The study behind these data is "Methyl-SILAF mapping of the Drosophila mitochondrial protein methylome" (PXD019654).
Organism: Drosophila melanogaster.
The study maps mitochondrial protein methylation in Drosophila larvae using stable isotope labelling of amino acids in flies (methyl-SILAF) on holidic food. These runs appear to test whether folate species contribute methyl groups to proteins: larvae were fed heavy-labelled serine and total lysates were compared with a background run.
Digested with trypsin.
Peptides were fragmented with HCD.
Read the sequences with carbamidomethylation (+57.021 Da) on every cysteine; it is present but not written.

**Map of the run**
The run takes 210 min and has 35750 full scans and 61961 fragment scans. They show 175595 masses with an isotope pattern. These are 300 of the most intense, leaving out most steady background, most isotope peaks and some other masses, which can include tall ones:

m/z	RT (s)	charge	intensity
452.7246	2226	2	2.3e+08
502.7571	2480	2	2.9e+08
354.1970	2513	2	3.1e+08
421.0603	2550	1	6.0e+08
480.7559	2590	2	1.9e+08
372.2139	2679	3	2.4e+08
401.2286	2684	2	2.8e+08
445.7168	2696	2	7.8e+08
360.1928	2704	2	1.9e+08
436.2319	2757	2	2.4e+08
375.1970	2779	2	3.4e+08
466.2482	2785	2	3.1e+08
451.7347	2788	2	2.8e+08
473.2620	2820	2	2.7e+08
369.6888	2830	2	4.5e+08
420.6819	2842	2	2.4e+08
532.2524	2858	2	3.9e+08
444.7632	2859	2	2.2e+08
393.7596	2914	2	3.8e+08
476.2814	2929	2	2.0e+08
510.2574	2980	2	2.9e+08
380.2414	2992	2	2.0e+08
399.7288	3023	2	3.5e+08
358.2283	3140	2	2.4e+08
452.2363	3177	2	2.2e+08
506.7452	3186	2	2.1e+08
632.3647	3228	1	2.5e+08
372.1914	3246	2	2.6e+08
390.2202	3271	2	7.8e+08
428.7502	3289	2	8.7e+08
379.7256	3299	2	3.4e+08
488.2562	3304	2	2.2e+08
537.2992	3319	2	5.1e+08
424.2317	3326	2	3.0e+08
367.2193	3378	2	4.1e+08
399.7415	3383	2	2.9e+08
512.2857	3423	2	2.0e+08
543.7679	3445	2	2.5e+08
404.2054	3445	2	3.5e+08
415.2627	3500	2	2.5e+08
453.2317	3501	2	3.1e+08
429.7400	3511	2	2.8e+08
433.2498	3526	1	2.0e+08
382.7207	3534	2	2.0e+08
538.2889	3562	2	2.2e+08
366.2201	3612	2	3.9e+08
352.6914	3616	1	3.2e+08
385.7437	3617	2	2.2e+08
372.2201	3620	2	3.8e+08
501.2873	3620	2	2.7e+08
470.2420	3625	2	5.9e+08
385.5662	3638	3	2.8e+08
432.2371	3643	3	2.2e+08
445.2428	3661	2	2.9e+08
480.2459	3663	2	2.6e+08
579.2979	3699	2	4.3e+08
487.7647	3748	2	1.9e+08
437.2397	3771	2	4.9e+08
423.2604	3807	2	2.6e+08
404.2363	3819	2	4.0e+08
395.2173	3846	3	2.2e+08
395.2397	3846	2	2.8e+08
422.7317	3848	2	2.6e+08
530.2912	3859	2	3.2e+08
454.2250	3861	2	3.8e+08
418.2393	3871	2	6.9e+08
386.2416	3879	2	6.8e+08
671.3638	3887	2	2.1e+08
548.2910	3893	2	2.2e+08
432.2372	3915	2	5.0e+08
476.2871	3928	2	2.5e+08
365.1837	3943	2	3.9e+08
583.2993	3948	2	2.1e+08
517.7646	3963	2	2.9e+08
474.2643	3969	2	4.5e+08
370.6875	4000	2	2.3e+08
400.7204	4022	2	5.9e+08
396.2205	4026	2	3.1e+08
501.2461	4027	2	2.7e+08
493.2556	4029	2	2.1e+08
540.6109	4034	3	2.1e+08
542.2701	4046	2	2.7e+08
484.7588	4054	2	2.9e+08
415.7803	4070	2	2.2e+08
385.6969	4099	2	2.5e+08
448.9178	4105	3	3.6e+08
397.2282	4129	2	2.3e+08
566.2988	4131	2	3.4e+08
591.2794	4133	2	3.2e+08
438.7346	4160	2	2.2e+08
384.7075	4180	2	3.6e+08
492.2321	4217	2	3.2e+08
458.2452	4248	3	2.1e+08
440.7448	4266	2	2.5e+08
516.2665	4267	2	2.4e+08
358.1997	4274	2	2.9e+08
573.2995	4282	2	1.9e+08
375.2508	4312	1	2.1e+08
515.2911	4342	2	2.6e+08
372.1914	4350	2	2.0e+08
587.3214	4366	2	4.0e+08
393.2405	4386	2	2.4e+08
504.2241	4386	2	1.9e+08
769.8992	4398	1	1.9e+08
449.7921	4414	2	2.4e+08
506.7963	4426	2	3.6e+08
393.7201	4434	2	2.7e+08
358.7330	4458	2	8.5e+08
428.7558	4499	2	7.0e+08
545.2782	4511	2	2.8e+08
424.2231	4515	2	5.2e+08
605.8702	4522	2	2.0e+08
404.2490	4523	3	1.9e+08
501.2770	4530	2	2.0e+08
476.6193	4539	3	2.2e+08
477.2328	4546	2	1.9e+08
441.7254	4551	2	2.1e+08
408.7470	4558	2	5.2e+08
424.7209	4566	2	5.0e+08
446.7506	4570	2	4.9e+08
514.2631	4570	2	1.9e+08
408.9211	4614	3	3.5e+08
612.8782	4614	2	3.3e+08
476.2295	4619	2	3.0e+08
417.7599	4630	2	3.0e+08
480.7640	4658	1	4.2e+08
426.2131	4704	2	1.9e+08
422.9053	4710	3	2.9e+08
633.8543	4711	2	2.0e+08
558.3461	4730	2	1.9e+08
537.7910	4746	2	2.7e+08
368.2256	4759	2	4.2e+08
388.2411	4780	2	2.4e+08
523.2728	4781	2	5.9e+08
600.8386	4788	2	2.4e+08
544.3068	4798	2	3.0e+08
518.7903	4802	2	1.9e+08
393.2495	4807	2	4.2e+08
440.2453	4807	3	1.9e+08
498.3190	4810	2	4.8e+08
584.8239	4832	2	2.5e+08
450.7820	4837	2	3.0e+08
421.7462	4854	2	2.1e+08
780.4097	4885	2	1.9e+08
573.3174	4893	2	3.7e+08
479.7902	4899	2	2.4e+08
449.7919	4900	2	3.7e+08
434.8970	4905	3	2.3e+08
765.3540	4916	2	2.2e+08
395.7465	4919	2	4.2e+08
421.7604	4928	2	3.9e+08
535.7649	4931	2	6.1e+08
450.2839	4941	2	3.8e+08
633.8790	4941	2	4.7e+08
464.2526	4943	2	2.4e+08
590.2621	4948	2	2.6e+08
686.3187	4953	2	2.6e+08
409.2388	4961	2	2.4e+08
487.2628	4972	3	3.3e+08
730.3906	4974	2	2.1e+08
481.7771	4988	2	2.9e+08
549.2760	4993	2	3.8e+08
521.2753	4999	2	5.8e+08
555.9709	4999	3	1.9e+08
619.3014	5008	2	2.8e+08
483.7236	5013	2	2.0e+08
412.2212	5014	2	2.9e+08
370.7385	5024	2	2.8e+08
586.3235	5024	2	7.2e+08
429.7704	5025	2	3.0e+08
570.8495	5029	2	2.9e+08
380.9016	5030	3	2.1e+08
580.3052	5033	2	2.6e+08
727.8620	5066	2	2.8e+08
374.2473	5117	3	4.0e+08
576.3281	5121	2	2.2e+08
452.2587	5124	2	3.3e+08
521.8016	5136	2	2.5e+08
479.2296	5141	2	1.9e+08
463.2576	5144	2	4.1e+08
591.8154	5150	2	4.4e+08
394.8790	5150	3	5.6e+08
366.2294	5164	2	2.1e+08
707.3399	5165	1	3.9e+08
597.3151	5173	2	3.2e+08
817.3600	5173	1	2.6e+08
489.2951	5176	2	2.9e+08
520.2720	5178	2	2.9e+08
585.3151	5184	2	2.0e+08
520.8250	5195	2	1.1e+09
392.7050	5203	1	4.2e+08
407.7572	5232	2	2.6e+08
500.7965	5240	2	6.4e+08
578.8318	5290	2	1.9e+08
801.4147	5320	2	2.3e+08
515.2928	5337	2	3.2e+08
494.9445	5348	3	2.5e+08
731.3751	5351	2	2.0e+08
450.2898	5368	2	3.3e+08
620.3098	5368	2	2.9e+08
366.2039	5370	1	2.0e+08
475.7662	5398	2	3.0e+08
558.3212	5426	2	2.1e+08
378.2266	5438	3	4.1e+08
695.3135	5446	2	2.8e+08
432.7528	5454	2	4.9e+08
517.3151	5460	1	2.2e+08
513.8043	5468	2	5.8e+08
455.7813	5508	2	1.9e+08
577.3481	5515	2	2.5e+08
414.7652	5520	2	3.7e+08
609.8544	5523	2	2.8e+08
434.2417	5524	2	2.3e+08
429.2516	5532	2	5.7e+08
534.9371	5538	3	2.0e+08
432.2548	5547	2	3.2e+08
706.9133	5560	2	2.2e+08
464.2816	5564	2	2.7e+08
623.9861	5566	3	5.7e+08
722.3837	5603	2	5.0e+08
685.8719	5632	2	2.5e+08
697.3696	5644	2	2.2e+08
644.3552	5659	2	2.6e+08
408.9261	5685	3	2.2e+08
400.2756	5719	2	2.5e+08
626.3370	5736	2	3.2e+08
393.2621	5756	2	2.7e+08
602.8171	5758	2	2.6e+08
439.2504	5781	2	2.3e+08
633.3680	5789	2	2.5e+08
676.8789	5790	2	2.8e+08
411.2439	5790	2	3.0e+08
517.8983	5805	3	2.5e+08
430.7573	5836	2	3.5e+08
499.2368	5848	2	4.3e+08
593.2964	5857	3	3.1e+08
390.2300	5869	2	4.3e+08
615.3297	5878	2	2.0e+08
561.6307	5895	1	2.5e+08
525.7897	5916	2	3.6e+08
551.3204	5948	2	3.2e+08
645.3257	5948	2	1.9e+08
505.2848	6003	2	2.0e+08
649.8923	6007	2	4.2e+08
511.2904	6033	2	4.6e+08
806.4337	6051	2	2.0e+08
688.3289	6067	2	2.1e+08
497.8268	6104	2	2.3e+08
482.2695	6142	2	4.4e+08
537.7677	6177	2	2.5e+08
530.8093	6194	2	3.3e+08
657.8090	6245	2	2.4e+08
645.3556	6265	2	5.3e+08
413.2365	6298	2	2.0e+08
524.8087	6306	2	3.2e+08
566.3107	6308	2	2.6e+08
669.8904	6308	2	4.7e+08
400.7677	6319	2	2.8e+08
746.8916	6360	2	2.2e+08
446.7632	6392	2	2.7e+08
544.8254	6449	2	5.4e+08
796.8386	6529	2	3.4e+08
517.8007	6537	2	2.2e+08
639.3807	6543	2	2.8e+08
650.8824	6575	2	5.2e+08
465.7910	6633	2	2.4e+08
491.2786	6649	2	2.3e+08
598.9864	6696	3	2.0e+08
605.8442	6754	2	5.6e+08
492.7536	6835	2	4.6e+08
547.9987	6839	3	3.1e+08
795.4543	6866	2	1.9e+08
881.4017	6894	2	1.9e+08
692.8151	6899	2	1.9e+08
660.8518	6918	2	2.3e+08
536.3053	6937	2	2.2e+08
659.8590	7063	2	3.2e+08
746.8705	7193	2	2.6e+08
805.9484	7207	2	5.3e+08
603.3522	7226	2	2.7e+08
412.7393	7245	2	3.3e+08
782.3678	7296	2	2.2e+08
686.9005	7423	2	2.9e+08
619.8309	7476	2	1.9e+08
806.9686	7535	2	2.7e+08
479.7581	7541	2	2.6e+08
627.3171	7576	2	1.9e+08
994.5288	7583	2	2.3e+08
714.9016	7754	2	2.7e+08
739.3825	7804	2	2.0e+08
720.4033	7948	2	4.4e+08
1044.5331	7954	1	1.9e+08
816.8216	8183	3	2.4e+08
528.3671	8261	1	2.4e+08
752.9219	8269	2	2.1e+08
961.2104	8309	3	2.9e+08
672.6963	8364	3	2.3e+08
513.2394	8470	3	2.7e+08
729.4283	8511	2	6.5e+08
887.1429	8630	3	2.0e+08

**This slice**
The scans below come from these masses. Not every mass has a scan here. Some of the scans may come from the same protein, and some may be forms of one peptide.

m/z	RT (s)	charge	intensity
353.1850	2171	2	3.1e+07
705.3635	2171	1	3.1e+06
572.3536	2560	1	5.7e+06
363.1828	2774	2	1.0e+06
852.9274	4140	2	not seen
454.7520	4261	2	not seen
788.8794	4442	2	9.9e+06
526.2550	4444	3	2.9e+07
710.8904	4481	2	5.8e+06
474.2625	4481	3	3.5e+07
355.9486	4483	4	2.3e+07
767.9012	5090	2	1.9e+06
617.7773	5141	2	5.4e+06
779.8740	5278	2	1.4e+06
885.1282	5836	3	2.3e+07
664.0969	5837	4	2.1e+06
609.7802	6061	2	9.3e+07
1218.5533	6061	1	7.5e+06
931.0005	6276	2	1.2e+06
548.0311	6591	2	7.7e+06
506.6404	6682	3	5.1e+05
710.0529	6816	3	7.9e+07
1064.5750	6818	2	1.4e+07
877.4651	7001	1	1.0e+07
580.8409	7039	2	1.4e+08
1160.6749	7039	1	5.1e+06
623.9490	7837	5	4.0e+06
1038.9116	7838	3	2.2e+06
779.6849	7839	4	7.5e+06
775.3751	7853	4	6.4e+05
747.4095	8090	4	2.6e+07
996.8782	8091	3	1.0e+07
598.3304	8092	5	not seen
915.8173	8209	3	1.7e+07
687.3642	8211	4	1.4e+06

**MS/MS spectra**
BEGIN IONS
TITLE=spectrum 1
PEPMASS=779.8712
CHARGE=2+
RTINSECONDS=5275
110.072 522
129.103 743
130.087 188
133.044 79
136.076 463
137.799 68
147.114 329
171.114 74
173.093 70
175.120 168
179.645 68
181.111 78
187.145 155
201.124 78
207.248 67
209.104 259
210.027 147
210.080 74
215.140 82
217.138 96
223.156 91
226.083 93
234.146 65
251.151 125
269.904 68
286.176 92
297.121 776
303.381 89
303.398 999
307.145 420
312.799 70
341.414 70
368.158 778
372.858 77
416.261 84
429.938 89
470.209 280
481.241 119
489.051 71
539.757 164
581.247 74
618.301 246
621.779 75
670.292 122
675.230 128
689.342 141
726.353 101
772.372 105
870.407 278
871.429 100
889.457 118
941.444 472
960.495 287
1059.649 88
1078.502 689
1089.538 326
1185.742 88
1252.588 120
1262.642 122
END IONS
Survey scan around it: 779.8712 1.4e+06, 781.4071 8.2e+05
Call: AD(-h2o)GAAIHATVAEYCK
Reliability: high, 85%
Marked peaks:
y(1) 147.114
y(2) 307.145
y(3) 470.209
y(5) 670.292
y(7) 870.407
y(8) 941.444
y(9) 1078.502
y(9)++ 539.757
b(3) 226.083
b(4) 297.121
b(5) 368.158
b(6) 481.241
b(7) 618.301
b(8) 689.342
b(10) 889.457
b(11) 960.495
b(12) 1089.538
y(1)-H2O 129.103
y(1)-NH3 130.087
y(4)-H2O 581.247
b(9)-H2O 772.372
int VA 171.114
int AT 173.093
int HA-CO 181.111
int TV 201.124
int HA 209.104
int IH-CO 223.156
int IH 251.151
imm(H) 110.072
imm(C(cam)) 133.044
imm(Y) 136.076

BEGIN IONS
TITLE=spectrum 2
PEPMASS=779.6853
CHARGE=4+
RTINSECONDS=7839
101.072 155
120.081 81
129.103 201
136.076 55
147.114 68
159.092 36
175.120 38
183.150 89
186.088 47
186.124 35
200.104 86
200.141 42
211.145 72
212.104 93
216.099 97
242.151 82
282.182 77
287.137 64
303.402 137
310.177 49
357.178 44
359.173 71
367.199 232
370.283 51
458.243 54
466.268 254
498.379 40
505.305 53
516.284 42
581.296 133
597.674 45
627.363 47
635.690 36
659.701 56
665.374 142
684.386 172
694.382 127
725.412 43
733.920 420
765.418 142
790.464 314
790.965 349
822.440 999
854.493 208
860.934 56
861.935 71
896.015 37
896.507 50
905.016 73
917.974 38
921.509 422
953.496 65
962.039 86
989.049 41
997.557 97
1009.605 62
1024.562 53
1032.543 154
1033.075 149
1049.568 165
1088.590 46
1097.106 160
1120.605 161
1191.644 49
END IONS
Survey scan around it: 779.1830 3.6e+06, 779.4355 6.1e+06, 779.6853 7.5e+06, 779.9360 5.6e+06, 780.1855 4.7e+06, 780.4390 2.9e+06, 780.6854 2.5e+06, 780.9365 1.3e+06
Call: KLKKPNWNPFNVLQTNAAQVGALDVGYK selected as M+2
Reliability: very high, 99%
Marked peaks:
y(1) 147.114
y(2) 310.177
y(3) 367.199
y(4) 466.268
y(5) 581.296
y(6) 694.382
y(7) 765.418
y(8) 822.440
y(9) 921.509
y(10) 1049.568
y(11) 1120.605
y(12) 1191.644
b(3) 370.283
b(4) 498.379
b(8) 1009.605
b(8)++ 505.305
b(10)++ 627.363
b(11)++ 684.386
b(12)++ 733.920
b(13)++ 790.464
b(14)++ 854.493
b(15)++ 905.016
b(16)++ 962.039
b(17)++ 997.557
b(17)+++ 665.374
b(18)++ 1033.075
b(19)++ 1097.106
y(1)-H2O 129.103
y(10)-NH3 1032.543
y(10)-H2O++ 516.284
b(12)-NH3++ 725.412
b(15)-H2O++ 896.015
b(15)-NH3++ 896.507
b(17)-NH3++ 989.049
b(18)-NH3++ 1024.562
b(19)-NH3++ 1088.590
int NA 186.088
int AQ 200.104
int PN 212.104
int TN 216.099
int LQ 242.151
int TNA 287.137
int GALD 357.178
int NPF 359.173
int PFNV 458.243
imm(Q) 101.072
imm(F) 120.081
imm(Y) 136.076
imm(W) 159.092
b(13)++ iso1 790.965

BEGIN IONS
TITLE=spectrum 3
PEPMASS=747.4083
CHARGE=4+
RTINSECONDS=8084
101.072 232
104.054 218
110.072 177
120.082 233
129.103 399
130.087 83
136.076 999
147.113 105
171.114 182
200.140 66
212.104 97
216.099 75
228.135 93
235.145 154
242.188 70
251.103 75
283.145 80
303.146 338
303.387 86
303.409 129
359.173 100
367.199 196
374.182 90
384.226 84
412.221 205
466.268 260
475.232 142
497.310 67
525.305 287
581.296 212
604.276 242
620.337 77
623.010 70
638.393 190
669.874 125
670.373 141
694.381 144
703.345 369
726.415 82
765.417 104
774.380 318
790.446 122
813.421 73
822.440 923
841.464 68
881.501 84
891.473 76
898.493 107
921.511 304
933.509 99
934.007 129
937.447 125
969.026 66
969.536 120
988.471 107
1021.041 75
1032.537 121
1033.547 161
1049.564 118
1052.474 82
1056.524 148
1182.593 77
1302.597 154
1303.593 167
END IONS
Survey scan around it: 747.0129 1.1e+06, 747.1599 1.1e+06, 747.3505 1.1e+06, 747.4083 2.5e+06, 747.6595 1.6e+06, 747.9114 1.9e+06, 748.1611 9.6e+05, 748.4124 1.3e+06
Call: LKKPNWNPFNVLQTNAAQVGALDVGYK selected as M+1
Reliability: high, 85%
Lower-ranked matches: LKKPNWNPFNVLQTN(deam)AAQVGALDVGYK, very low, 10%
The extra dalton could be deamidation or an isotope peak.
Marked peaks, assuming the first:
y(1) 147.113
y(3) 367.199
y(4) 466.268
y(5) 581.296
y(6) 694.381
y(7) 765.417
y(8) 822.440
y(9) 921.511
y(10) 1049.564
b(2) 242.188
b(7) 881.501
b(10)++ 620.337
b(11)++ 669.874
b(12)++ 726.415
b(13)++ 790.446
b(16)++ 933.509
b(17)++ 969.026
y(1)-H2O 129.103
y(1)-NH3 130.087
y(10)-NH3 1032.537
int QV-CO 200.140
int PN 212.104
int TN 216.099
int QV 228.135
int NPF 359.173
imm(Q) 101.072
imm(F) 120.082
imm(Y) 136.076
b(11)++ iso1 670.373
b(16)++ iso1 934.007
b(17)++ iso1 969.536
y(10)-NH3 iso1 1033.547

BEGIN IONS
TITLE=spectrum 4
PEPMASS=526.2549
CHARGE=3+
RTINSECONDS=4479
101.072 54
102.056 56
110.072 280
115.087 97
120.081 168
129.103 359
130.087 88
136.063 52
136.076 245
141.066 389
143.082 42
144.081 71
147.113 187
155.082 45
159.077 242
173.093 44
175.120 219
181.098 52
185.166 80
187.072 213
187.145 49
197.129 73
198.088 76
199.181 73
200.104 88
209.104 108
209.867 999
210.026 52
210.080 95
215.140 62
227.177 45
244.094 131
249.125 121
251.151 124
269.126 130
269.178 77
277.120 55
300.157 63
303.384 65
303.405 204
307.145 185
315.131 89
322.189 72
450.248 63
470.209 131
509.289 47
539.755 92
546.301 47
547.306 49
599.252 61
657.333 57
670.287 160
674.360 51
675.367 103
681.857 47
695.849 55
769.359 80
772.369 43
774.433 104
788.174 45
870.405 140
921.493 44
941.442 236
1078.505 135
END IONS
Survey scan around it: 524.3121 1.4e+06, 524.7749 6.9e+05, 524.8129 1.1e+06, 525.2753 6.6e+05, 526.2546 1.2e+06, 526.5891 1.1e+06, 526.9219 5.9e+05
Against scan 1, this peptide measures about 18.02 Da heavier. The peaks in common include scan 1's y(1), y(2), y(3), y(5), y(7), y(8), y(9) and y(9)++. Moved by the same mass: scan 1's b(3) to 244.094, b(4) to 315.131.
Call: ADGAAIHATVAEYCK
Reliability: very high, 99%
Marked peaks:
y(1) 147.113
y(2) 307.145
y(3) 470.209
y(4) 599.252
y(5) 670.287
y(6) 769.359
y(7) 870.405
y(8) 941.442
y(9) 1078.505
y(9)++ 539.755
y(13)++ 695.849
b(2) 187.072
b(3) 244.094
b(4) 315.131
y(1)-H2O 129.103
y(1)-NH3 130.087
a(2) 159.077
int GAA 200.104
int VAE 300.157
int AIH 322.189
imm(E) 102.056
imm(H) 110.072
imm(Y) 136.076

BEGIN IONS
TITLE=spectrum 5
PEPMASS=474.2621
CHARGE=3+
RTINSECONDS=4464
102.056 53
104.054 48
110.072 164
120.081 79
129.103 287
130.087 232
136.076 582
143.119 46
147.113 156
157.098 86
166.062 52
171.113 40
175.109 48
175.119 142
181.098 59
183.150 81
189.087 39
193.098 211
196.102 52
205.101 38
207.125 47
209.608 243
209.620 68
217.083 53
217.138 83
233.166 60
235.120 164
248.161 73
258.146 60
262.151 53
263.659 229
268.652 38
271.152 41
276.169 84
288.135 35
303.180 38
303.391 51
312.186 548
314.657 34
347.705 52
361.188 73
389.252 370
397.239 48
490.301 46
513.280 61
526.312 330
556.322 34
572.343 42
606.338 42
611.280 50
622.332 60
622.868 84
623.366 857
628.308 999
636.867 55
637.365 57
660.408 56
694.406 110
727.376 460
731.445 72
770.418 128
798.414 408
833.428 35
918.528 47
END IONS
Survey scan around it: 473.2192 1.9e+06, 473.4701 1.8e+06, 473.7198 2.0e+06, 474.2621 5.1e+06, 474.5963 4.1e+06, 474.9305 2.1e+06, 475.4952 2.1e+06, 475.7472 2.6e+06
Call: NRLEDVAPHLTR
Reliability: very high, 99%
Marked peaks:
y(1) 175.119
y(2) 276.169
y(3) 389.252
y(4) 526.312
y(4)++ 263.659
y(5) 623.366
y(5)++ 312.186
y(6) 694.406
y(6)++ 347.705
y(7)++ 397.239
b(2) 271.152
b(4) 513.280
b(5) 628.308
b(5)++ 314.657
b(6) 727.376
b(7) 798.414
y(5)-NH3 606.338
y(5)-H2O++ 303.180
b(5)-NH3 611.280
a(7) 770.418
int VA-CO 143.119
int VA 171.113
int PH-CO 207.125
int PH 235.120
imm(E) 102.056
imm(H) 110.072

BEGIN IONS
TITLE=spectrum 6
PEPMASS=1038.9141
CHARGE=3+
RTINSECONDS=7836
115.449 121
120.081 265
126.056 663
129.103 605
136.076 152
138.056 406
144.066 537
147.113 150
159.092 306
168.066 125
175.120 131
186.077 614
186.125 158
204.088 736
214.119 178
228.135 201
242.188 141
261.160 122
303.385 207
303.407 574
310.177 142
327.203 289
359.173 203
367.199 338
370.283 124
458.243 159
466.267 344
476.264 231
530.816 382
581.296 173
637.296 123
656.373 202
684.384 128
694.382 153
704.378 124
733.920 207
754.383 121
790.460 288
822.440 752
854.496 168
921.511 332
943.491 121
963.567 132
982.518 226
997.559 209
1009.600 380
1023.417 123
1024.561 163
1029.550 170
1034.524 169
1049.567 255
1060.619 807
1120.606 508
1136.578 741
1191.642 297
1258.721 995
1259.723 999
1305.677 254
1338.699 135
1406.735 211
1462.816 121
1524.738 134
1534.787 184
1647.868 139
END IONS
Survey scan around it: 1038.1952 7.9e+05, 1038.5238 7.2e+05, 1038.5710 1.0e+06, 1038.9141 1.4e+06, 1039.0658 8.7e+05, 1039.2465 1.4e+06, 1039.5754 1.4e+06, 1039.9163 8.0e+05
Call: KLKKPNWNPFNVLQTNAAQVGALDVGYK selected as M+1
Reliability: very high, 99%
Marked peaks:
y(1) 147.113
y(2) 310.177
y(3) 367.199
y(4) 466.267
y(5) 581.296
y(6) 694.382
y(8) 822.440
y(9) 921.511
y(10) 1049.567
y(11) 1120.606
y(12) 1191.642
y(13) 1305.677
y(14) 1406.735
y(15) 1534.787
y(16) 1647.868
b(2) 242.188
b(3) 370.283
b(8) 1009.600
b(11)++ 684.384
b(12)++ 733.920
b(13)++ 790.460
b(14)++ 854.496
b(17)++ 997.559
y(1)-H2O 129.103
b(18)-NH3++ 1024.561
int VGA 228.135
int NVL 327.203
int NPF 359.173
int PFNV 458.243
imm(F) 120.081
imm(Y) 136.076
imm(W) 159.092

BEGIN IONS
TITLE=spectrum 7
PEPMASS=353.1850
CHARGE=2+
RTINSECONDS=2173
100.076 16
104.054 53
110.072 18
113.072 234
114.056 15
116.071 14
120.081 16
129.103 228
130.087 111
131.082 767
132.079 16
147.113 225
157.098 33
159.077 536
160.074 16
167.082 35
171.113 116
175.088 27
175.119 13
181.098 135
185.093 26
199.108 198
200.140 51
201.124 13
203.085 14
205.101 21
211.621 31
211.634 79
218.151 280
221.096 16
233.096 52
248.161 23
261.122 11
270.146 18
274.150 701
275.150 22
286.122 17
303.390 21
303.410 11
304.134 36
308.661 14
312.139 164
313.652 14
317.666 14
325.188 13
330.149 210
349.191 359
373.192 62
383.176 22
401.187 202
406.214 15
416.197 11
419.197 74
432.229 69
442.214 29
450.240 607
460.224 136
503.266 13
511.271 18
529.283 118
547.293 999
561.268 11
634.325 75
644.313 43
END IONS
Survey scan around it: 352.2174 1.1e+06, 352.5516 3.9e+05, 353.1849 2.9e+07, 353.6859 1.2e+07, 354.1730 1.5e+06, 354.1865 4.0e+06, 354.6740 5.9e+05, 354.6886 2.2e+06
Call: ASPTMAK
Reliability: very high, 99%
Marked peaks:
y(1) 147.113
y(2) 218.151
y(3) 349.191
y(4) 450.240
y(5) 547.293
y(5)++ 274.150
y(6) 634.325
y(6)++ 317.666
b(2) 159.077
y(1)-H2O 129.103
y(1)-NH3 130.087
y(2)-H2O 200.140
y(2)-NH3 201.124
y(4)-H2O 432.229
y(5)-H2O 529.283
y(6)-H2O++ 308.661
a(2) 131.082
int SP-CO 157.098
int SP-H2O 167.082
int PT-CO 171.113
int PT-H2O 181.098
int SP 185.093
int PT 199.108
int MA 203.085
int TM-CO 205.101
int TM 233.096
int TMA-H2O 286.122
int TMA 304.134
int PTM-H2O 312.139
int PTM 330.149
int PTMA 401.187
imm(M) 104.054

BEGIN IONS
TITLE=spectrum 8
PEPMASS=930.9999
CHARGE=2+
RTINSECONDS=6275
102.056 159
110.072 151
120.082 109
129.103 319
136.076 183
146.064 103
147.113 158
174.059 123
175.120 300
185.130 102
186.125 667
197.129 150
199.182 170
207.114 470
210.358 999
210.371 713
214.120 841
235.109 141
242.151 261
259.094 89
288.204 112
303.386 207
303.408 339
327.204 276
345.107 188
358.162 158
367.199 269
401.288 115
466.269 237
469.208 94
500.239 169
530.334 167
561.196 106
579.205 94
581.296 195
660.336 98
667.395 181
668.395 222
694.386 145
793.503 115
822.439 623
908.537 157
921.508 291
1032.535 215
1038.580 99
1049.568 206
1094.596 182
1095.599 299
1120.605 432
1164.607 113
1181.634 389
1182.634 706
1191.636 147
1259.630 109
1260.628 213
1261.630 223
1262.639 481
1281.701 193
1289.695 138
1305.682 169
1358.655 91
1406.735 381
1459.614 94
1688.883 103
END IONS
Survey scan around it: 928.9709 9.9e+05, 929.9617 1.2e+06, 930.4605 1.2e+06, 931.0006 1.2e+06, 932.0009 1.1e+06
Call: NVLQTNAAQVGALDVGYK
Reliability: very high, 99%
Marked peaks:
y(1) 147.113
y(3) 367.199
y(4) 466.269
y(5) 581.296
y(6) 694.386
y(8) 822.439
y(9) 921.508
y(10) 1049.568
y(11) 1120.605
y(12) 1191.636
y(13) 1305.682
y(14) 1406.735
b(2) 214.120
b(3) 327.204
y(1)-H2O 129.103
y(10)-NH3 1032.535
a(2) 186.125
int GAL 242.151
imm(Y) 136.076

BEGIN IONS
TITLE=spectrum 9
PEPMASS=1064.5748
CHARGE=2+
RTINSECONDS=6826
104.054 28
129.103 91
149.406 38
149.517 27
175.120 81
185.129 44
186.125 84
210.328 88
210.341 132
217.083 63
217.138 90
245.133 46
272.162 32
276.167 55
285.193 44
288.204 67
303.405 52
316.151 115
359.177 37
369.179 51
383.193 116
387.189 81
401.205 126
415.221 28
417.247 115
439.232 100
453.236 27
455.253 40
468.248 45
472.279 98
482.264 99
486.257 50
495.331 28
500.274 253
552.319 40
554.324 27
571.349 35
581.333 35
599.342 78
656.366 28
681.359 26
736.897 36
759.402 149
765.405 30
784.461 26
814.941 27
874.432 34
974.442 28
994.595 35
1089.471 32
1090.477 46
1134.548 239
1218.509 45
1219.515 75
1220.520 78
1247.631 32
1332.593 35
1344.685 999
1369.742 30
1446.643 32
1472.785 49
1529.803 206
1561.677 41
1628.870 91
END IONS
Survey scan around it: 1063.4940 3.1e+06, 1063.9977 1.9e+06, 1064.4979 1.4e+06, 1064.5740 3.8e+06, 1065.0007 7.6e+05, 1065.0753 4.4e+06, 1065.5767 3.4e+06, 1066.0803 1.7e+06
Call: ALSEVVGKPLPYDNLDELR
Reliability: very high, 99%
Marked peaks:
y(1) 175.120
y(2) 288.204
y(3) 417.247
y(6) 759.402
y(7) 874.432
y(9) 1134.548
y(10) 1247.631
y(11) 1344.685
y(12) 1472.785
y(12)++ 736.897
y(13) 1529.803
y(13)++ 765.405
y(14) 1628.870
y(14)++ 814.941
b(2) 185.129
b(3) 272.162
b(4) 401.205
b(5) 500.274
b(6) 599.342
b(7) 656.366
b(8) 784.461
b(10) 994.595
b(13) 1369.742
b(4)-H2O 383.193
b(5)-H2O 482.264
b(6)-H2O 581.333
a(5) 472.279
a(6) 571.349
int GK 186.125
int SE 217.083
int VGK 285.193
int SEV 316.151
int SEVV 415.221

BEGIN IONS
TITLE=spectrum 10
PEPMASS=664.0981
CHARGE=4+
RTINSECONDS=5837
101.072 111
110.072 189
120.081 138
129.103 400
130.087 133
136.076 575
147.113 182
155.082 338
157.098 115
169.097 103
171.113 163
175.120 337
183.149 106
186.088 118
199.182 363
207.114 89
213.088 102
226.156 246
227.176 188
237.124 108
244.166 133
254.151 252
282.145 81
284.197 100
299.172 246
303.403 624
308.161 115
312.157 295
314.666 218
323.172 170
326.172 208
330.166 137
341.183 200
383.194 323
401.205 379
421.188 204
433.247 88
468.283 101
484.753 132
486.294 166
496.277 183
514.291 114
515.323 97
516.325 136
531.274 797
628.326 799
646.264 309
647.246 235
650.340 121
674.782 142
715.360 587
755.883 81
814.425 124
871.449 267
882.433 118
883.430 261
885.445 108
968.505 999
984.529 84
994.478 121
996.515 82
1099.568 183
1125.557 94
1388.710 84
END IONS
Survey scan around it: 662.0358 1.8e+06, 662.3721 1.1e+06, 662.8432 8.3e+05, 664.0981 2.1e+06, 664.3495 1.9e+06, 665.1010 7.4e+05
Call: QGIYVNTEGRPQQTLPGVSPPGMAR
Reliability: high, 90%
Marked peaks:
y(1) 175.120
y(5) 531.274
y(6) 628.326
y(6)++ 314.666
y(7) 715.360
y(8) 814.425
y(9) 871.449
y(10) 968.505
y(10)++ 484.753
b(2) 186.088
b(3) 299.172
b(3)-NH3 282.145
a(1) 101.072
int PGV 254.151
int PGVS 341.183
int GIYV 433.247
imm(Y) 136.076

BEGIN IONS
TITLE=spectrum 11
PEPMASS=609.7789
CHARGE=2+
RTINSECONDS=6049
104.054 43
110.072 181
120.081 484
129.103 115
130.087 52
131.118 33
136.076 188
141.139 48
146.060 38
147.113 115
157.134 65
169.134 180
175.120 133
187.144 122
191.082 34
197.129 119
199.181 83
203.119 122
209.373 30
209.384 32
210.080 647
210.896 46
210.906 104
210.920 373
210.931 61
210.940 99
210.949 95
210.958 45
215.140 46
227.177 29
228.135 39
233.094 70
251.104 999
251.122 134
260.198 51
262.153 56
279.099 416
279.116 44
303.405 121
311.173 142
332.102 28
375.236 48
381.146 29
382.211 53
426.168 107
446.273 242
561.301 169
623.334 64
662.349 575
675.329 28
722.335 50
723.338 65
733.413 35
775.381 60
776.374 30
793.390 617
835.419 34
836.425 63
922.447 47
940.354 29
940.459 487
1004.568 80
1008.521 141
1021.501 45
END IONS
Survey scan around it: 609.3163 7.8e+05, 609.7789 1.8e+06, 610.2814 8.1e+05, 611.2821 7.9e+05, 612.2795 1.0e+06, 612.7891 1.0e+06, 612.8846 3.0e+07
Call: DYFMTDAISR
Reliability: very high, 99%
Marked peaks:
y(1) 175.120
y(2) 262.153
y(3) 375.236
y(4) 446.273
y(5) 561.301
y(6) 662.349
y(7) 793.390
y(8) 940.459
b(2) 279.099
b(3) 426.168
y(7)-H2O 775.381
y(8)-H2O 922.447
a(2) 251.104
int MT 233.094
int FM-CO 251.122
int FM 279.116
imm(M) 104.054
imm(F) 120.081
imm(Y) 136.076

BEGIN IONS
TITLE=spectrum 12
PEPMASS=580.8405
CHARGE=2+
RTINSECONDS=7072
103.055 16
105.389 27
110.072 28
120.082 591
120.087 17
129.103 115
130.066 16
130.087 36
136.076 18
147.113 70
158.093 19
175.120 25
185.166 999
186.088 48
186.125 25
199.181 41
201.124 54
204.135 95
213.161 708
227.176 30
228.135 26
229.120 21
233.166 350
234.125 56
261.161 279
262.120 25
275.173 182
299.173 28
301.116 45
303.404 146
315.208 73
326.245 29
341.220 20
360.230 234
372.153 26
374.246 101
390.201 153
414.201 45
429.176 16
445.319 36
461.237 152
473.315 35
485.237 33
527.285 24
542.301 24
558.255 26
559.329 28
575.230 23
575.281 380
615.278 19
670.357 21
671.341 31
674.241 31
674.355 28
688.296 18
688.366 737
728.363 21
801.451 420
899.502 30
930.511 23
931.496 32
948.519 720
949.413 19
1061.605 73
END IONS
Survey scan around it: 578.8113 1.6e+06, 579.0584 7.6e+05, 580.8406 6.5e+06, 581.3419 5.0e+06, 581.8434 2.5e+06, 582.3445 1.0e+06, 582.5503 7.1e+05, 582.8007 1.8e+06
Call: VLFLLNADAGK
Reliability: very high, 99%
Marked peaks:
y(1) 147.113
y(2) 204.135
y(3) 275.173
y(4) 390.201
y(5) 461.237
y(6) 575.281
y(7) 688.366
y(8) 801.451
y(9) 948.519
y(10) 1061.605
b(2) 213.161
b(3) 360.230
b(4) 473.315
y(1)-H2O 129.103
y(1)-NH3 130.087
y(2)-H2O 186.125
y(6)-NH3 558.255
y(7)-H2O 670.357
y(7)-NH3 671.341
y(9)-H2O 930.511
y(9)-NH3 931.496
a(2) 185.166
a(4) 445.319
int NA-CO 158.093
int NA 186.088
int LL-CO 199.181
int LL 227.176
int LN 228.135
int LF-CO 233.166
int LF 261.161
int LNA 299.173
int NAD 301.116
int LLN 341.220
int NADA 372.153
int LFL 374.246
int LNAD 414.201
imm(F) 120.082

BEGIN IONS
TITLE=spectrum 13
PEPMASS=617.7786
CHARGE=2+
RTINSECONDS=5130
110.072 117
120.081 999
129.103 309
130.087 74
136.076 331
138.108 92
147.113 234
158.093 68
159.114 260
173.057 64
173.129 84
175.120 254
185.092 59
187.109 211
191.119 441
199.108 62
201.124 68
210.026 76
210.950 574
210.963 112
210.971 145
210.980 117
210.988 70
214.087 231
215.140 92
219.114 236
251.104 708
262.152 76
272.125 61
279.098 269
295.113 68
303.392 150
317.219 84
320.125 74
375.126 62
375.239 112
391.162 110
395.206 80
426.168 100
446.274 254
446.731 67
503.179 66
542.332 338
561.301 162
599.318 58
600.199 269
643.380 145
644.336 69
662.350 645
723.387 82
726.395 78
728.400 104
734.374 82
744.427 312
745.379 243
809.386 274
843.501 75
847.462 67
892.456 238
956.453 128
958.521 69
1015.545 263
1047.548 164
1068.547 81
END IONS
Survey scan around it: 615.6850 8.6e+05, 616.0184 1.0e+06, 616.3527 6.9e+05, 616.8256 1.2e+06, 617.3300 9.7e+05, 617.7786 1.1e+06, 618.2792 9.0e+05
Against scan 11, the neutral mass is about 16.00 Da heavier. The peaks in common include that scan's b(2), b(3), y(1), y(2), y(3), y(4), y(5) and y(6). Moved by the same mass: scan 11's y(7) to 809.386, y(8) to 956.453.
Call: DYFM(ox)TDAISR
Reliability: very high, 99%
Marked peaks:
y(1) 175.120
y(2) 262.152
y(3) 375.239
y(4) 446.274
y(5) 561.301
y(6) 662.350
y(7) 809.386
y(8) 956.453
b(2) 279.098
b(3) 426.168
y(1)-NH3 158.093
y(6)-H2O 644.336
y(8)-CH4SO 892.456
a(2) 251.104
imm(F) 120.081
imm(Y) 136.076
Probable co-eluting peptide: AFGDVTTPQGLK (2+), giving y(1) 147.113, b(2) 219.114, y(3) 317.219, b(4) 391.162, y(5) 542.332, y(6) 643.380, y(7) 744.427, y(8) 843.501, y(9) 958.521, y(10) 1015.545

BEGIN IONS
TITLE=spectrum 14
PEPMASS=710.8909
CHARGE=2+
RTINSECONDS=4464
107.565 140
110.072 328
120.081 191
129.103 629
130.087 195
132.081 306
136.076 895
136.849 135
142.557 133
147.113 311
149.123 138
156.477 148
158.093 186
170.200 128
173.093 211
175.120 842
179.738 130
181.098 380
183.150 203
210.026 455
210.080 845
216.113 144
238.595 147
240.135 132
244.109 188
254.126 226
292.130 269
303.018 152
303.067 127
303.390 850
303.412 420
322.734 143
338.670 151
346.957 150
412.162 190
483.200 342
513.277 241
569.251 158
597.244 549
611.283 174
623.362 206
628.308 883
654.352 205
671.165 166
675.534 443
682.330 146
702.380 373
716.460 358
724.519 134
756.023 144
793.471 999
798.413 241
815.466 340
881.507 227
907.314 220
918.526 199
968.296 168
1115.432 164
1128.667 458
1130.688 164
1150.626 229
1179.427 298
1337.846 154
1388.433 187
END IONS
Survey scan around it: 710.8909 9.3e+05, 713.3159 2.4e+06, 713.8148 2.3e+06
The same neutral mass as scan 5, at another charge and at about the same time. Recurring here: that scan's b(4), b(5), b(7), y(1) and y(5).
Call: NRLEDVAPHLTR
Reliability: high, 90%
Marked peaks:
y(1) 175.120
y(5) 623.362
y(7) 793.471
y(10) 1150.626
b(4) 513.277
b(5) 628.308
b(7) 798.413
y(1)-NH3 158.093
b(2)-NH3 254.126
b(5)-NH3 611.283
precursor-NH3++ 702.380
imm(H) 110.072

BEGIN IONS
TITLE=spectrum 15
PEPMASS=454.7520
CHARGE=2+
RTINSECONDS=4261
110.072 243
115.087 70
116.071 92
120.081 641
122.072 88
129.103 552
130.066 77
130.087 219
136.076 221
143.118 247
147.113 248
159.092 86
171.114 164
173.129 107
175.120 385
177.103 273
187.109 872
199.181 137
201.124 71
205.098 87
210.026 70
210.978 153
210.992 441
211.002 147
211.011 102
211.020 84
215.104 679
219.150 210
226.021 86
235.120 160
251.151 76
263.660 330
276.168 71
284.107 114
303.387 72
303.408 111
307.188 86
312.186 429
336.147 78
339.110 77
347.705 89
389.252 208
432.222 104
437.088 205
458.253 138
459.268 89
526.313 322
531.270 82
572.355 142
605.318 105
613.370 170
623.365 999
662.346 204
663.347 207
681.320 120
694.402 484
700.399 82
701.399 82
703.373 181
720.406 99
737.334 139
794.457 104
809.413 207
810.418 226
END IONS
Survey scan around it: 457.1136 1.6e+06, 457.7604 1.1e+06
Against scan 5, the neutral mass is about 512.28 Da lighter. Shared peaks include that scan's y(2), y(3), y(4), y(4)++, y(5), y(5)++, y(6) and y(6)++. Shifted by that mass: that scan's b(6) to 215.104 (b(2) here).
Call: DVAPHLTR
Reliability: very high, 99%
Marked peaks:
y(1) 175.120
y(2) 276.168
y(3) 389.252
y(4) 526.313
y(4)++ 263.660
y(5) 623.365
y(5)++ 312.186
y(6) 694.402
y(6)++ 347.705
b(2) 215.104
a(2) 187.109
imm(H) 110.072

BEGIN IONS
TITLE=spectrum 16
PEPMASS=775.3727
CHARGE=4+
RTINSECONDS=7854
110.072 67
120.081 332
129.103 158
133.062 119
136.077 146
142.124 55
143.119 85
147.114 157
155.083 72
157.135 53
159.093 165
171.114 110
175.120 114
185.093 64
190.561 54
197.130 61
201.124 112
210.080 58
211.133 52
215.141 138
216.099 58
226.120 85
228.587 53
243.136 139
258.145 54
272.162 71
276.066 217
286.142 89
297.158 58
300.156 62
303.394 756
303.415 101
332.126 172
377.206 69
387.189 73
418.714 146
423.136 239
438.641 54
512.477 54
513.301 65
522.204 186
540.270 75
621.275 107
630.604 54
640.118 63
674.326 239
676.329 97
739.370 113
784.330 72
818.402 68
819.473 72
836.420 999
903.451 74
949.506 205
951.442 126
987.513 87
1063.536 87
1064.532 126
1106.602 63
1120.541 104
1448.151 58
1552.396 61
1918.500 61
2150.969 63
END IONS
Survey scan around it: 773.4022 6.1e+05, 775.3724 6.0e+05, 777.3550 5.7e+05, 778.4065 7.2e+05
Call: DCFVVYIGSHGDN(deam)GASIADAVLPGAAYTEK
Reliability: low, 45%
Lower-ranked matches: DCFVVYIGSHGDNGASIADAVLPGAAYTEK selected as M+1, low, 45%
The extra dalton could be deamidation or an isotope peak.
Marked peaks, assuming the first:
y(1) 147.114
y(3) 377.206
y(4) 540.270
y(7) 739.370
y(8) 836.420
y(8)++ 418.714
y(9) 949.506
b(2) 276.066
b(3) 423.136
b(4) 522.204
b(5) 621.275
y(1)-H2O 129.103
y(2)-H2O 258.145
y(8)-H2O 818.402
int IG-CO 143.119
int PG 155.083
int IG 171.114
int SI 201.124
int GAS 216.099
int PGA 226.120
int ASI 272.162
int DAV 286.142
int PGAA 297.158
int IAD 300.156
int SIAD 387.189
imm(H) 110.072
imm(F) 120.081
imm(Y) 136.077

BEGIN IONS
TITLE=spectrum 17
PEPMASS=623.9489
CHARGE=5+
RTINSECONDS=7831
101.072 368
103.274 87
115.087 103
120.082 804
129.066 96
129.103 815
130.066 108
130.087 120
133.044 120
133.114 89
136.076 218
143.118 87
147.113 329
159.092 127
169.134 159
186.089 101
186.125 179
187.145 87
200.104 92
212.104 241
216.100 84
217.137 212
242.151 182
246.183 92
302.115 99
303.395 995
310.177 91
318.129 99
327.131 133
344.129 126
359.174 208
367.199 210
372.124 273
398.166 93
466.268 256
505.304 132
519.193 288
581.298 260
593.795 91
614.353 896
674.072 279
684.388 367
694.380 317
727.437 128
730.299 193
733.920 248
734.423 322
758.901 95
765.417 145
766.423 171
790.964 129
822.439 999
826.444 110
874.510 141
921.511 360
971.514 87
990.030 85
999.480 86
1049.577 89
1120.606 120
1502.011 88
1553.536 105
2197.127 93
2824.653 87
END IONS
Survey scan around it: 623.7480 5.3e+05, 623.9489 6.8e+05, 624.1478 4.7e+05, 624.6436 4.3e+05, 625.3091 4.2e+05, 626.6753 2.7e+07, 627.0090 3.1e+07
Call: KLKKPNWNPFNVLQTNAAQVGALDVGYK selected as M+2
Reliability: high, 95%
Marked peaks:
y(1) 147.113
y(2) 310.177
y(3) 367.199
y(4) 466.268
y(5) 581.298
y(6) 694.380
y(7) 765.417
y(8) 822.439
y(9) 921.511
y(10) 1049.577
y(11) 1120.606
b(8)++ 505.304
b(11)++ 684.388
b(12)++ 733.920
y(1)-H2O 129.103
y(1)-NH3 130.087
y(15)-H2O++ 758.901
int GAL 242.151
int NPF 359.174
imm(Q) 101.072
imm(F) 120.082
imm(Y) 136.076
imm(W) 159.092
b(12)++ iso1 734.423
y(7) iso1 766.423

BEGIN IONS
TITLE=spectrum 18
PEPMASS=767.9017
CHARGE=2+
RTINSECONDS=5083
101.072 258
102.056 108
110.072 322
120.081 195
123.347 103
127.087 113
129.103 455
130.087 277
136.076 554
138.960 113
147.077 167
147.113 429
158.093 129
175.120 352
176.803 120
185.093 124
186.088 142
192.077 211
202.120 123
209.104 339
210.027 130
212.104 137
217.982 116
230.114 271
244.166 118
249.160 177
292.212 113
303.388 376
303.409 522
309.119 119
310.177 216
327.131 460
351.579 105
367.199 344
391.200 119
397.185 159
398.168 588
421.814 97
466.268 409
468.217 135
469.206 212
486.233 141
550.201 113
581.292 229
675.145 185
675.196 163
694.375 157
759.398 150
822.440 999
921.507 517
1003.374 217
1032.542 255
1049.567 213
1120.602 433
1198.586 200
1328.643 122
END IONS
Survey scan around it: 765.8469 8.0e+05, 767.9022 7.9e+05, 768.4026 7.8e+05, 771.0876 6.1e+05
Relative to scan 8, the neutral mass is about 326.20 Da lighter. Shared peaks include that scan's y(3), y(4), y(5), y(6), y(8), y(9), y(10) and y(11).
Call: QTNAAQVGALDVGYK
Reliability: very high, 99%
Marked peaks:
y(1) 147.113
y(2) 310.177
y(3) 367.199
y(4) 466.268
y(5) 581.292
y(6) 694.375
y(8) 822.440
y(9) 921.507
y(10) 1049.567
y(11) 1120.602
b(2) 230.114
b(5) 486.233
y(1)-H2O 129.103
y(1)-NH3 130.087
y(10)-NH3 1032.542
b(2)-H2O 212.104
b(3)-NH3 327.131
b(4)-H2O 397.185
b(4)-NH3 398.168
b(5)-H2O 468.217
b(5)-NH3 469.206
a(1) 101.072
a(2) 202.120
int NA-CO 158.093
int NA 186.088
imm(Y) 136.076

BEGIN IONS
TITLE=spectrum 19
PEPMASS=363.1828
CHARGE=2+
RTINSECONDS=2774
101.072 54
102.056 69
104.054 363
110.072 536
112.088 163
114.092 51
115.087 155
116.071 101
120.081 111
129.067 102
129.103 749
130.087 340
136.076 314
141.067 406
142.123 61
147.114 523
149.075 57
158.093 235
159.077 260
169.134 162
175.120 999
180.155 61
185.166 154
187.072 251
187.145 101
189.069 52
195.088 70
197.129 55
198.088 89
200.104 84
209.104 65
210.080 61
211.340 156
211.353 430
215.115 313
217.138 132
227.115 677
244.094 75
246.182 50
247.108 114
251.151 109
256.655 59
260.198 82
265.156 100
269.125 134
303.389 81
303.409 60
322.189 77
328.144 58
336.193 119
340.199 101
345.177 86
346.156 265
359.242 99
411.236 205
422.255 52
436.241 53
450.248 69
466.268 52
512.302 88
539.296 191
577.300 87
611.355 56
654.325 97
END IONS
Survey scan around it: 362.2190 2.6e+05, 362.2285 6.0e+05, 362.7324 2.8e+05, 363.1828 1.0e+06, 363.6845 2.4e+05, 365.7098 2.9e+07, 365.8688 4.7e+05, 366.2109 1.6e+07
Compared with scan 4, the neutral mass is about 851.39 Da lighter. Shared peaks include that scan's b(2) and b(3). Shifted by that mass: that scan's y(9) to 227.115 (y(2) here).
Call: ADGAAIHA
Reliability: very high, 99%
Marked peaks:
y(2) 227.115
y(3) 340.199
y(4) 411.236
y(6) 539.296
y(7) 654.325
b(2) 187.072
b(3) 244.094
y(2)-H2O 209.104
y(3)-H2O 322.189
a(2) 159.077
int GAA 200.104
imm(H) 110.072

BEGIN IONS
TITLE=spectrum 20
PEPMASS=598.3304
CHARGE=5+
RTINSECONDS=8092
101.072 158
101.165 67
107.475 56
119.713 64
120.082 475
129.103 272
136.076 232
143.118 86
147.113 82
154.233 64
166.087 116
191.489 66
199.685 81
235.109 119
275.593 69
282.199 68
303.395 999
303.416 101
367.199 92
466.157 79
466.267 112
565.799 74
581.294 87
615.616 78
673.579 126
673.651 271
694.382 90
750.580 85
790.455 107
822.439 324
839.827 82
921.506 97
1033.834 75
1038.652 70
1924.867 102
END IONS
Call: LKKPNWNPFNVLQTNAAQVGALDVGYK selected as M+2
Reliability: high, 85%
Marked peaks:
y(1) 147.113
y(3) 367.199
y(4) 466.267
y(5) 581.294
y(6) 694.382
y(8) 822.439
y(9) 921.506
y(1)-H2O 129.103
imm(Q) 101.072
imm(F) 120.082
imm(Y) 136.076

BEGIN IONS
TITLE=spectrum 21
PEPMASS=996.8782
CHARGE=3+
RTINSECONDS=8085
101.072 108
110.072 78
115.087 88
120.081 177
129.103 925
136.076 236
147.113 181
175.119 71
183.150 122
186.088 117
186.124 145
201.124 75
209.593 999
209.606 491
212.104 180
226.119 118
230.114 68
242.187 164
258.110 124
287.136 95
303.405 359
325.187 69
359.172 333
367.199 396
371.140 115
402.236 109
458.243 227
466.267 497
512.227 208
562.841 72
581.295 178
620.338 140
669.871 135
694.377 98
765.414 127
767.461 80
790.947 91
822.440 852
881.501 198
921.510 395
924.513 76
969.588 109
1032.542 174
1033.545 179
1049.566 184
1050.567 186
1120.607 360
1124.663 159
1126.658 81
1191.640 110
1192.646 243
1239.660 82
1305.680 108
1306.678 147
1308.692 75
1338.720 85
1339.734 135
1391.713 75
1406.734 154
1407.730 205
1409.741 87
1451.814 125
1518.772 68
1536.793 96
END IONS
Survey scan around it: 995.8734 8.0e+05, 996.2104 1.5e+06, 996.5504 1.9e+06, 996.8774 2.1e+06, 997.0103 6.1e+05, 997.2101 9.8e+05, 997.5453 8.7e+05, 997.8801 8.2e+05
Call: LKKPNWNPFNVLQTNAAQVGALDVGYK selected as M+3
Reliability: moderate, 65%
Lower-ranked matches: LKKPNWNPFNVLQ(deam)TNAAQVGALDVGYK selected as M+2, very low, 20%; LKKPNWNPFNVLQTN(deam)AAQVGALDVGYK selected as M+2, very low, 10%
The extra dalton could be deamidation or an isotope peak.
Marked peaks, assuming the first:
y(1) 147.113
y(3) 367.199
y(4) 466.267
y(5) 581.295
y(6) 694.377
y(7) 765.414
y(8) 822.440
y(9) 921.510
y(10) 1049.566
y(11) 1120.607
y(12) 1191.640
y(13) 1305.680
y(14) 1406.734
b(2) 242.187
b(6) 767.461
b(7) 881.501
b(10) 1239.660
b(10)++ 620.338
b(11) 1338.720
b(11)++ 669.871
b(12) 1451.814
y(1)-H2O 129.103
y(10)-NH3 1032.542
b(16)-H2O++ 924.513
int NA 186.088
int PN 212.104
int QT 230.114
int TNA 287.136
int NPF 359.172
int PFNV 458.243
int PNWN 512.227
imm(Q) 101.072
imm(F) 120.081
imm(Y) 136.076
y(10)-NH3 iso1 1033.545
y(10) iso1 1050.567
y(12) iso1 1192.646
y(13) iso1 1306.678
b(11) iso1 1339.734
y(14) iso1 1407.730

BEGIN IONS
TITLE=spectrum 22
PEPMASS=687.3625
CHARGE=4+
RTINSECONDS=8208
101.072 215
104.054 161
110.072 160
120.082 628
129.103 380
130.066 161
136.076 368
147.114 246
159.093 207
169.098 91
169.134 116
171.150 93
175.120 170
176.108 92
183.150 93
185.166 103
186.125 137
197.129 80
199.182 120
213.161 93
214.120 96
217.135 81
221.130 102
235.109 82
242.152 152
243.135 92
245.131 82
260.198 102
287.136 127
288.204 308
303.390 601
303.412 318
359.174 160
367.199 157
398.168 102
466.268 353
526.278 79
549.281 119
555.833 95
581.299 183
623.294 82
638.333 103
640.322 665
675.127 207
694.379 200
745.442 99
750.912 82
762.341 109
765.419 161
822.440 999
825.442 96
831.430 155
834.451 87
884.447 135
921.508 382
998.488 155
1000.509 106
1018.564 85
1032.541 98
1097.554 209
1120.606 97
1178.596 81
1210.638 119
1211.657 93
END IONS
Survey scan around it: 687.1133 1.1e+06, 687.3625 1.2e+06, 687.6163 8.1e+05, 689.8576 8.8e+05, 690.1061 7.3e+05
Call: KPNWNPFNVLQTNAAQVGALDVGYK selected as M+2
Reliability: moderate, 75%
Lower-ranked matches: KPNWNPFNVLQTN(deam)AAQVGALDVGYK selected as M+1, very low, 15%
The extra dalton could be deamidation or an isotope peak.
Marked peaks, assuming the first:
y(1) 147.114
y(3) 367.199
y(4) 466.268
y(5) 581.299
y(6) 694.379
y(7) 765.419
y(8) 822.440
y(9) 921.508
y(11) 1120.606
b(4) 526.278
b(5) 640.322
b(7) 884.447
b(8) 998.488
b(9) 1097.554
b(9)++ 549.281
b(10) 1210.638
y(1)-H2O 129.103
y(10)-NH3 1032.541
b(5)-NH3 623.294
int VL-CO 185.166
int NV-CO 186.125
int VL 213.161
int NV 214.120
int PF-CO 217.135
int LQ 242.152
int PF 245.131
int TNA 287.136
int NPF 359.174
imm(Q) 101.072
imm(F) 120.082
imm(Y) 136.076
imm(W) 159.093

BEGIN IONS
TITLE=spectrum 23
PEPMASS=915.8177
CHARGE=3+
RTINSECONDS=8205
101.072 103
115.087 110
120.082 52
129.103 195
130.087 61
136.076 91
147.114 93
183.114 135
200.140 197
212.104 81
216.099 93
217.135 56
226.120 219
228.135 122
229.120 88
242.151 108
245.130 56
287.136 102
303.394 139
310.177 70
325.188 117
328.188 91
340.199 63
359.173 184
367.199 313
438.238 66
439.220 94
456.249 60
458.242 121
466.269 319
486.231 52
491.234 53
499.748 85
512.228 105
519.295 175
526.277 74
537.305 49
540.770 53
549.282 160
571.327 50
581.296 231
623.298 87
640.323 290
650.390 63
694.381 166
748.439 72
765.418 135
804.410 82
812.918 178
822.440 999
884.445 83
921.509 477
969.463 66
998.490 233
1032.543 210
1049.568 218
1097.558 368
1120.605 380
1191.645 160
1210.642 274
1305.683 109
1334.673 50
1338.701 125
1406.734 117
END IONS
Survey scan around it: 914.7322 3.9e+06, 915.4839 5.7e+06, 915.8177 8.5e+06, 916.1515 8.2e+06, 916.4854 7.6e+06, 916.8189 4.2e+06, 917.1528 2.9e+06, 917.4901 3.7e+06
Call: KPNWNPFNVLQTNAAQVGALDVGYK selected as M+1
Reliability: very high, 99%
Marked peaks:
y(1) 147.114
y(2) 310.177
y(3) 367.199
y(4) 466.269
y(5) 581.296
y(6) 694.381
y(7) 765.418
y(8) 822.440
y(9) 921.509
y(10) 1049.568
y(11) 1120.605
y(12) 1191.645
y(13) 1305.683
y(14) 1406.734
b(3) 340.199
b(4) 526.277
b(5) 640.323
b(7) 884.445
b(8) 998.490
b(8)++ 499.748
b(9) 1097.558
b(9)++ 549.282
b(10) 1210.642
b(11) 1338.701
b(14)++ 812.918
y(1)-H2O 129.103
y(1)-NH3 130.087
y(10)-NH3 1032.543
b(5)-NH3 623.298
b(8)-NH3++ 491.234
b(9)-NH3++ 540.770
int QV-CO 200.140
int PN 212.104
int TN 216.099
int PF-CO 217.135
int QV 228.135
int LD 229.120
int LQ 242.151
int PF 245.130
int TNA 287.136
int LDV 328.188
int NPF 359.173
int PFNV 458.242
int PNWN 512.228
int PFNVL 571.327
imm(Q) 101.072
imm(F) 120.082
imm(Y) 136.076

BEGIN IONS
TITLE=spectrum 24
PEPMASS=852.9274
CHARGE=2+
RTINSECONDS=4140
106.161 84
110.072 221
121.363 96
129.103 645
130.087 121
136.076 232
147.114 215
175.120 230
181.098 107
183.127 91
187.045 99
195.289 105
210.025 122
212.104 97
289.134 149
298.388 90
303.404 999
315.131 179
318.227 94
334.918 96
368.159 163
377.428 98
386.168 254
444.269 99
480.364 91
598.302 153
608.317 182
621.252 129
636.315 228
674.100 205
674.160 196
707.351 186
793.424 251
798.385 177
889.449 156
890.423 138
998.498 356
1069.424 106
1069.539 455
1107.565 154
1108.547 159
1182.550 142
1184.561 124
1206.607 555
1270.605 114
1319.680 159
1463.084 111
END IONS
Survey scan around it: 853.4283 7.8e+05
Against scan 4, this peptide measures about 128.10 Da heavier. Recurring here: that scan's b(4) and y(1). Moved by the same mass: scan 4's y(3) to 598.302 (y(4) here), y(5) to 798.385 (y(6) here), y(7) to 998.498 (y(8) here), y(8) to 1069.539 (y(9) here), y(9) to 1206.607 (y(10) here).
Call: ADGAAIHATVAEYCKK
Reliability: very high, 99%
Marked peaks:
y(1) 147.114
y(4) 598.302
y(6) 798.385
y(8) 998.498
y(9) 1069.539
y(10) 1206.607
y(11) 1319.680
b(4) 315.131
b(5) 386.168
b(7) 636.315
b(8) 707.351
b(13) 1270.605
y(1)-H2O 129.103
y(1)-NH3 130.087
b(5)-H2O 368.159
b(10)-H2O 889.449
a(7) 608.317
int CK 289.134
imm(H) 110.072
imm(Y) 136.076

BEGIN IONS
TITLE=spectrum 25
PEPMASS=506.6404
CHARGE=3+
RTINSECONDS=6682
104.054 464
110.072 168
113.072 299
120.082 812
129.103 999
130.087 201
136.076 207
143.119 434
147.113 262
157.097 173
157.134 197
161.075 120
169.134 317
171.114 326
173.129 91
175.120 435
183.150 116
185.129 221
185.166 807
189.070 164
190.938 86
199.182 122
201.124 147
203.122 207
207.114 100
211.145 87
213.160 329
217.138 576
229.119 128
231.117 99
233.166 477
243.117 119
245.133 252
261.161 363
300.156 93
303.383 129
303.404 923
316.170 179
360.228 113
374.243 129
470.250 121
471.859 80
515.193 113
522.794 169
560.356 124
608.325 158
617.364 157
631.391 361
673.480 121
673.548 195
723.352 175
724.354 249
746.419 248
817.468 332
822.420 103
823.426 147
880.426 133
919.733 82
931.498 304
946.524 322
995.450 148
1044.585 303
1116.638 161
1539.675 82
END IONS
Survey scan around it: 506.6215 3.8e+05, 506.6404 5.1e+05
Call: VLFLLNADAGKVTR selected as M+1
Reliability: high, 90%
Marked peaks:
y(1) 175.120
y(5) 560.356
y(6) 631.391
y(7) 746.419
y(9) 931.498
y(10) 1044.585
y(10)++ 522.794
b(2) 213.160
b(3) 360.228
a(2) 185.166
int LFL 374.243
imm(F) 120.082

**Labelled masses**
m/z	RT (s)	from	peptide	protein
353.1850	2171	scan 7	ASPTMAK	ND-75
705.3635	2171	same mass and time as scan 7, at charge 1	ASPTMAK	ND-75
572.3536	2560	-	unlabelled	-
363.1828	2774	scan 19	ADGAAIHA	ND-75
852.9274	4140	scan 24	ADGAAIHATVAEYCKK	ND-75
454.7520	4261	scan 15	DVAPHLTR	ND-75
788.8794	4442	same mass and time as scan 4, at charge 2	ADGAAIHATVAEYCK	ND-75
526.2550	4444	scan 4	ADGAAIHATVAEYCK	ND-75
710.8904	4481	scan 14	NRLEDVAPHLTR	ND-75
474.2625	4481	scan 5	NRLEDVAPHLTR	ND-75
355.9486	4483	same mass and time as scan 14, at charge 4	NRLEDVAPHLTR	ND-75
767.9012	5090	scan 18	QTNAAQVGALDVGYK	ND-75
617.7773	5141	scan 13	DYFM(ox)TDAISR	ND-75
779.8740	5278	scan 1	AD(-h2o)GAAIHATVAEYCK	ND-75
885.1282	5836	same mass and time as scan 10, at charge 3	QGIYVNTEGRPQQTLPGVSPPGMAR	ND-75
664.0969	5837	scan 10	QGIYVNTEGRPQQTLPGVSPPGMAR	ND-75
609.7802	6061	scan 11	DYFMTDAISR	ND-75
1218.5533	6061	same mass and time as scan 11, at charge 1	DYFMTDAISR	ND-75
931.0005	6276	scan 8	NVLQTNAAQVGALDVGYK	ND-75
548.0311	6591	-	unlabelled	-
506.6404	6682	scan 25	VLFLLNADAGKVTR selected as M+1	ND-75
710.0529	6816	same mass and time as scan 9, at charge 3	ALSEVVGKPLPYDNLDELR	ND-75
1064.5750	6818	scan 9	ALSEVVGKPLPYDNLDELR	ND-75
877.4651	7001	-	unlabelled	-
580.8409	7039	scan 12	VLFLLNADAGK	ND-75
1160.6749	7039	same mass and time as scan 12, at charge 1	VLFLLNADAGK	ND-75
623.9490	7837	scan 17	KLKKPNWNPFNVLQTNAAQVGALDVGYK selected as M+2	ND-75
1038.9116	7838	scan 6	KLKKPNWNPFNVLQTNAAQVGALDVGYK selected as M+1	ND-75
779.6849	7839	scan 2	KLKKPNWNPFNVLQTNAAQVGALDVGYK selected as M+2	ND-75
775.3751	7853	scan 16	DCFVVYIGSHGDN(deam)GASIADAVLPGAAYTEK (uncertain)	ND-75
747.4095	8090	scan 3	LKKPNWNPFNVLQTNAAQVGALDVGYK selected as M+1	ND-75
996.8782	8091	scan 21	LKKPNWNPFNVLQTNAAQVGALDVGYK selected as M+3 (uncertain)	ND-75
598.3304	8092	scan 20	LKKPNWNPFNVLQTNAAQVGALDVGYK selected as M+2	ND-75
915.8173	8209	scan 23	KPNWNPFNVLQTNAAQVGALDVGYK selected as M+1	ND-75
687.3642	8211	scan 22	KPNWNPFNVLQTNAAQVGALDVGYK selected as M+2 (uncertain)	ND-75

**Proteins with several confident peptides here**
- Scans 1, 2, 3, 4, 5, 6, 7, 8, 9, 10, 11, 12, 13, 14, 15, 16, 17, 18, 19, 20, 21, 22, 23, 24 and 25: 17 peptides of NADH-ubiquinone oxidoreductase 75 kDa subunit, mitochondrial (ND-75, Q94511). These scans cover residues 495-537, 550-563, 569-623, 631-661 and 695-711 of its 731 residues.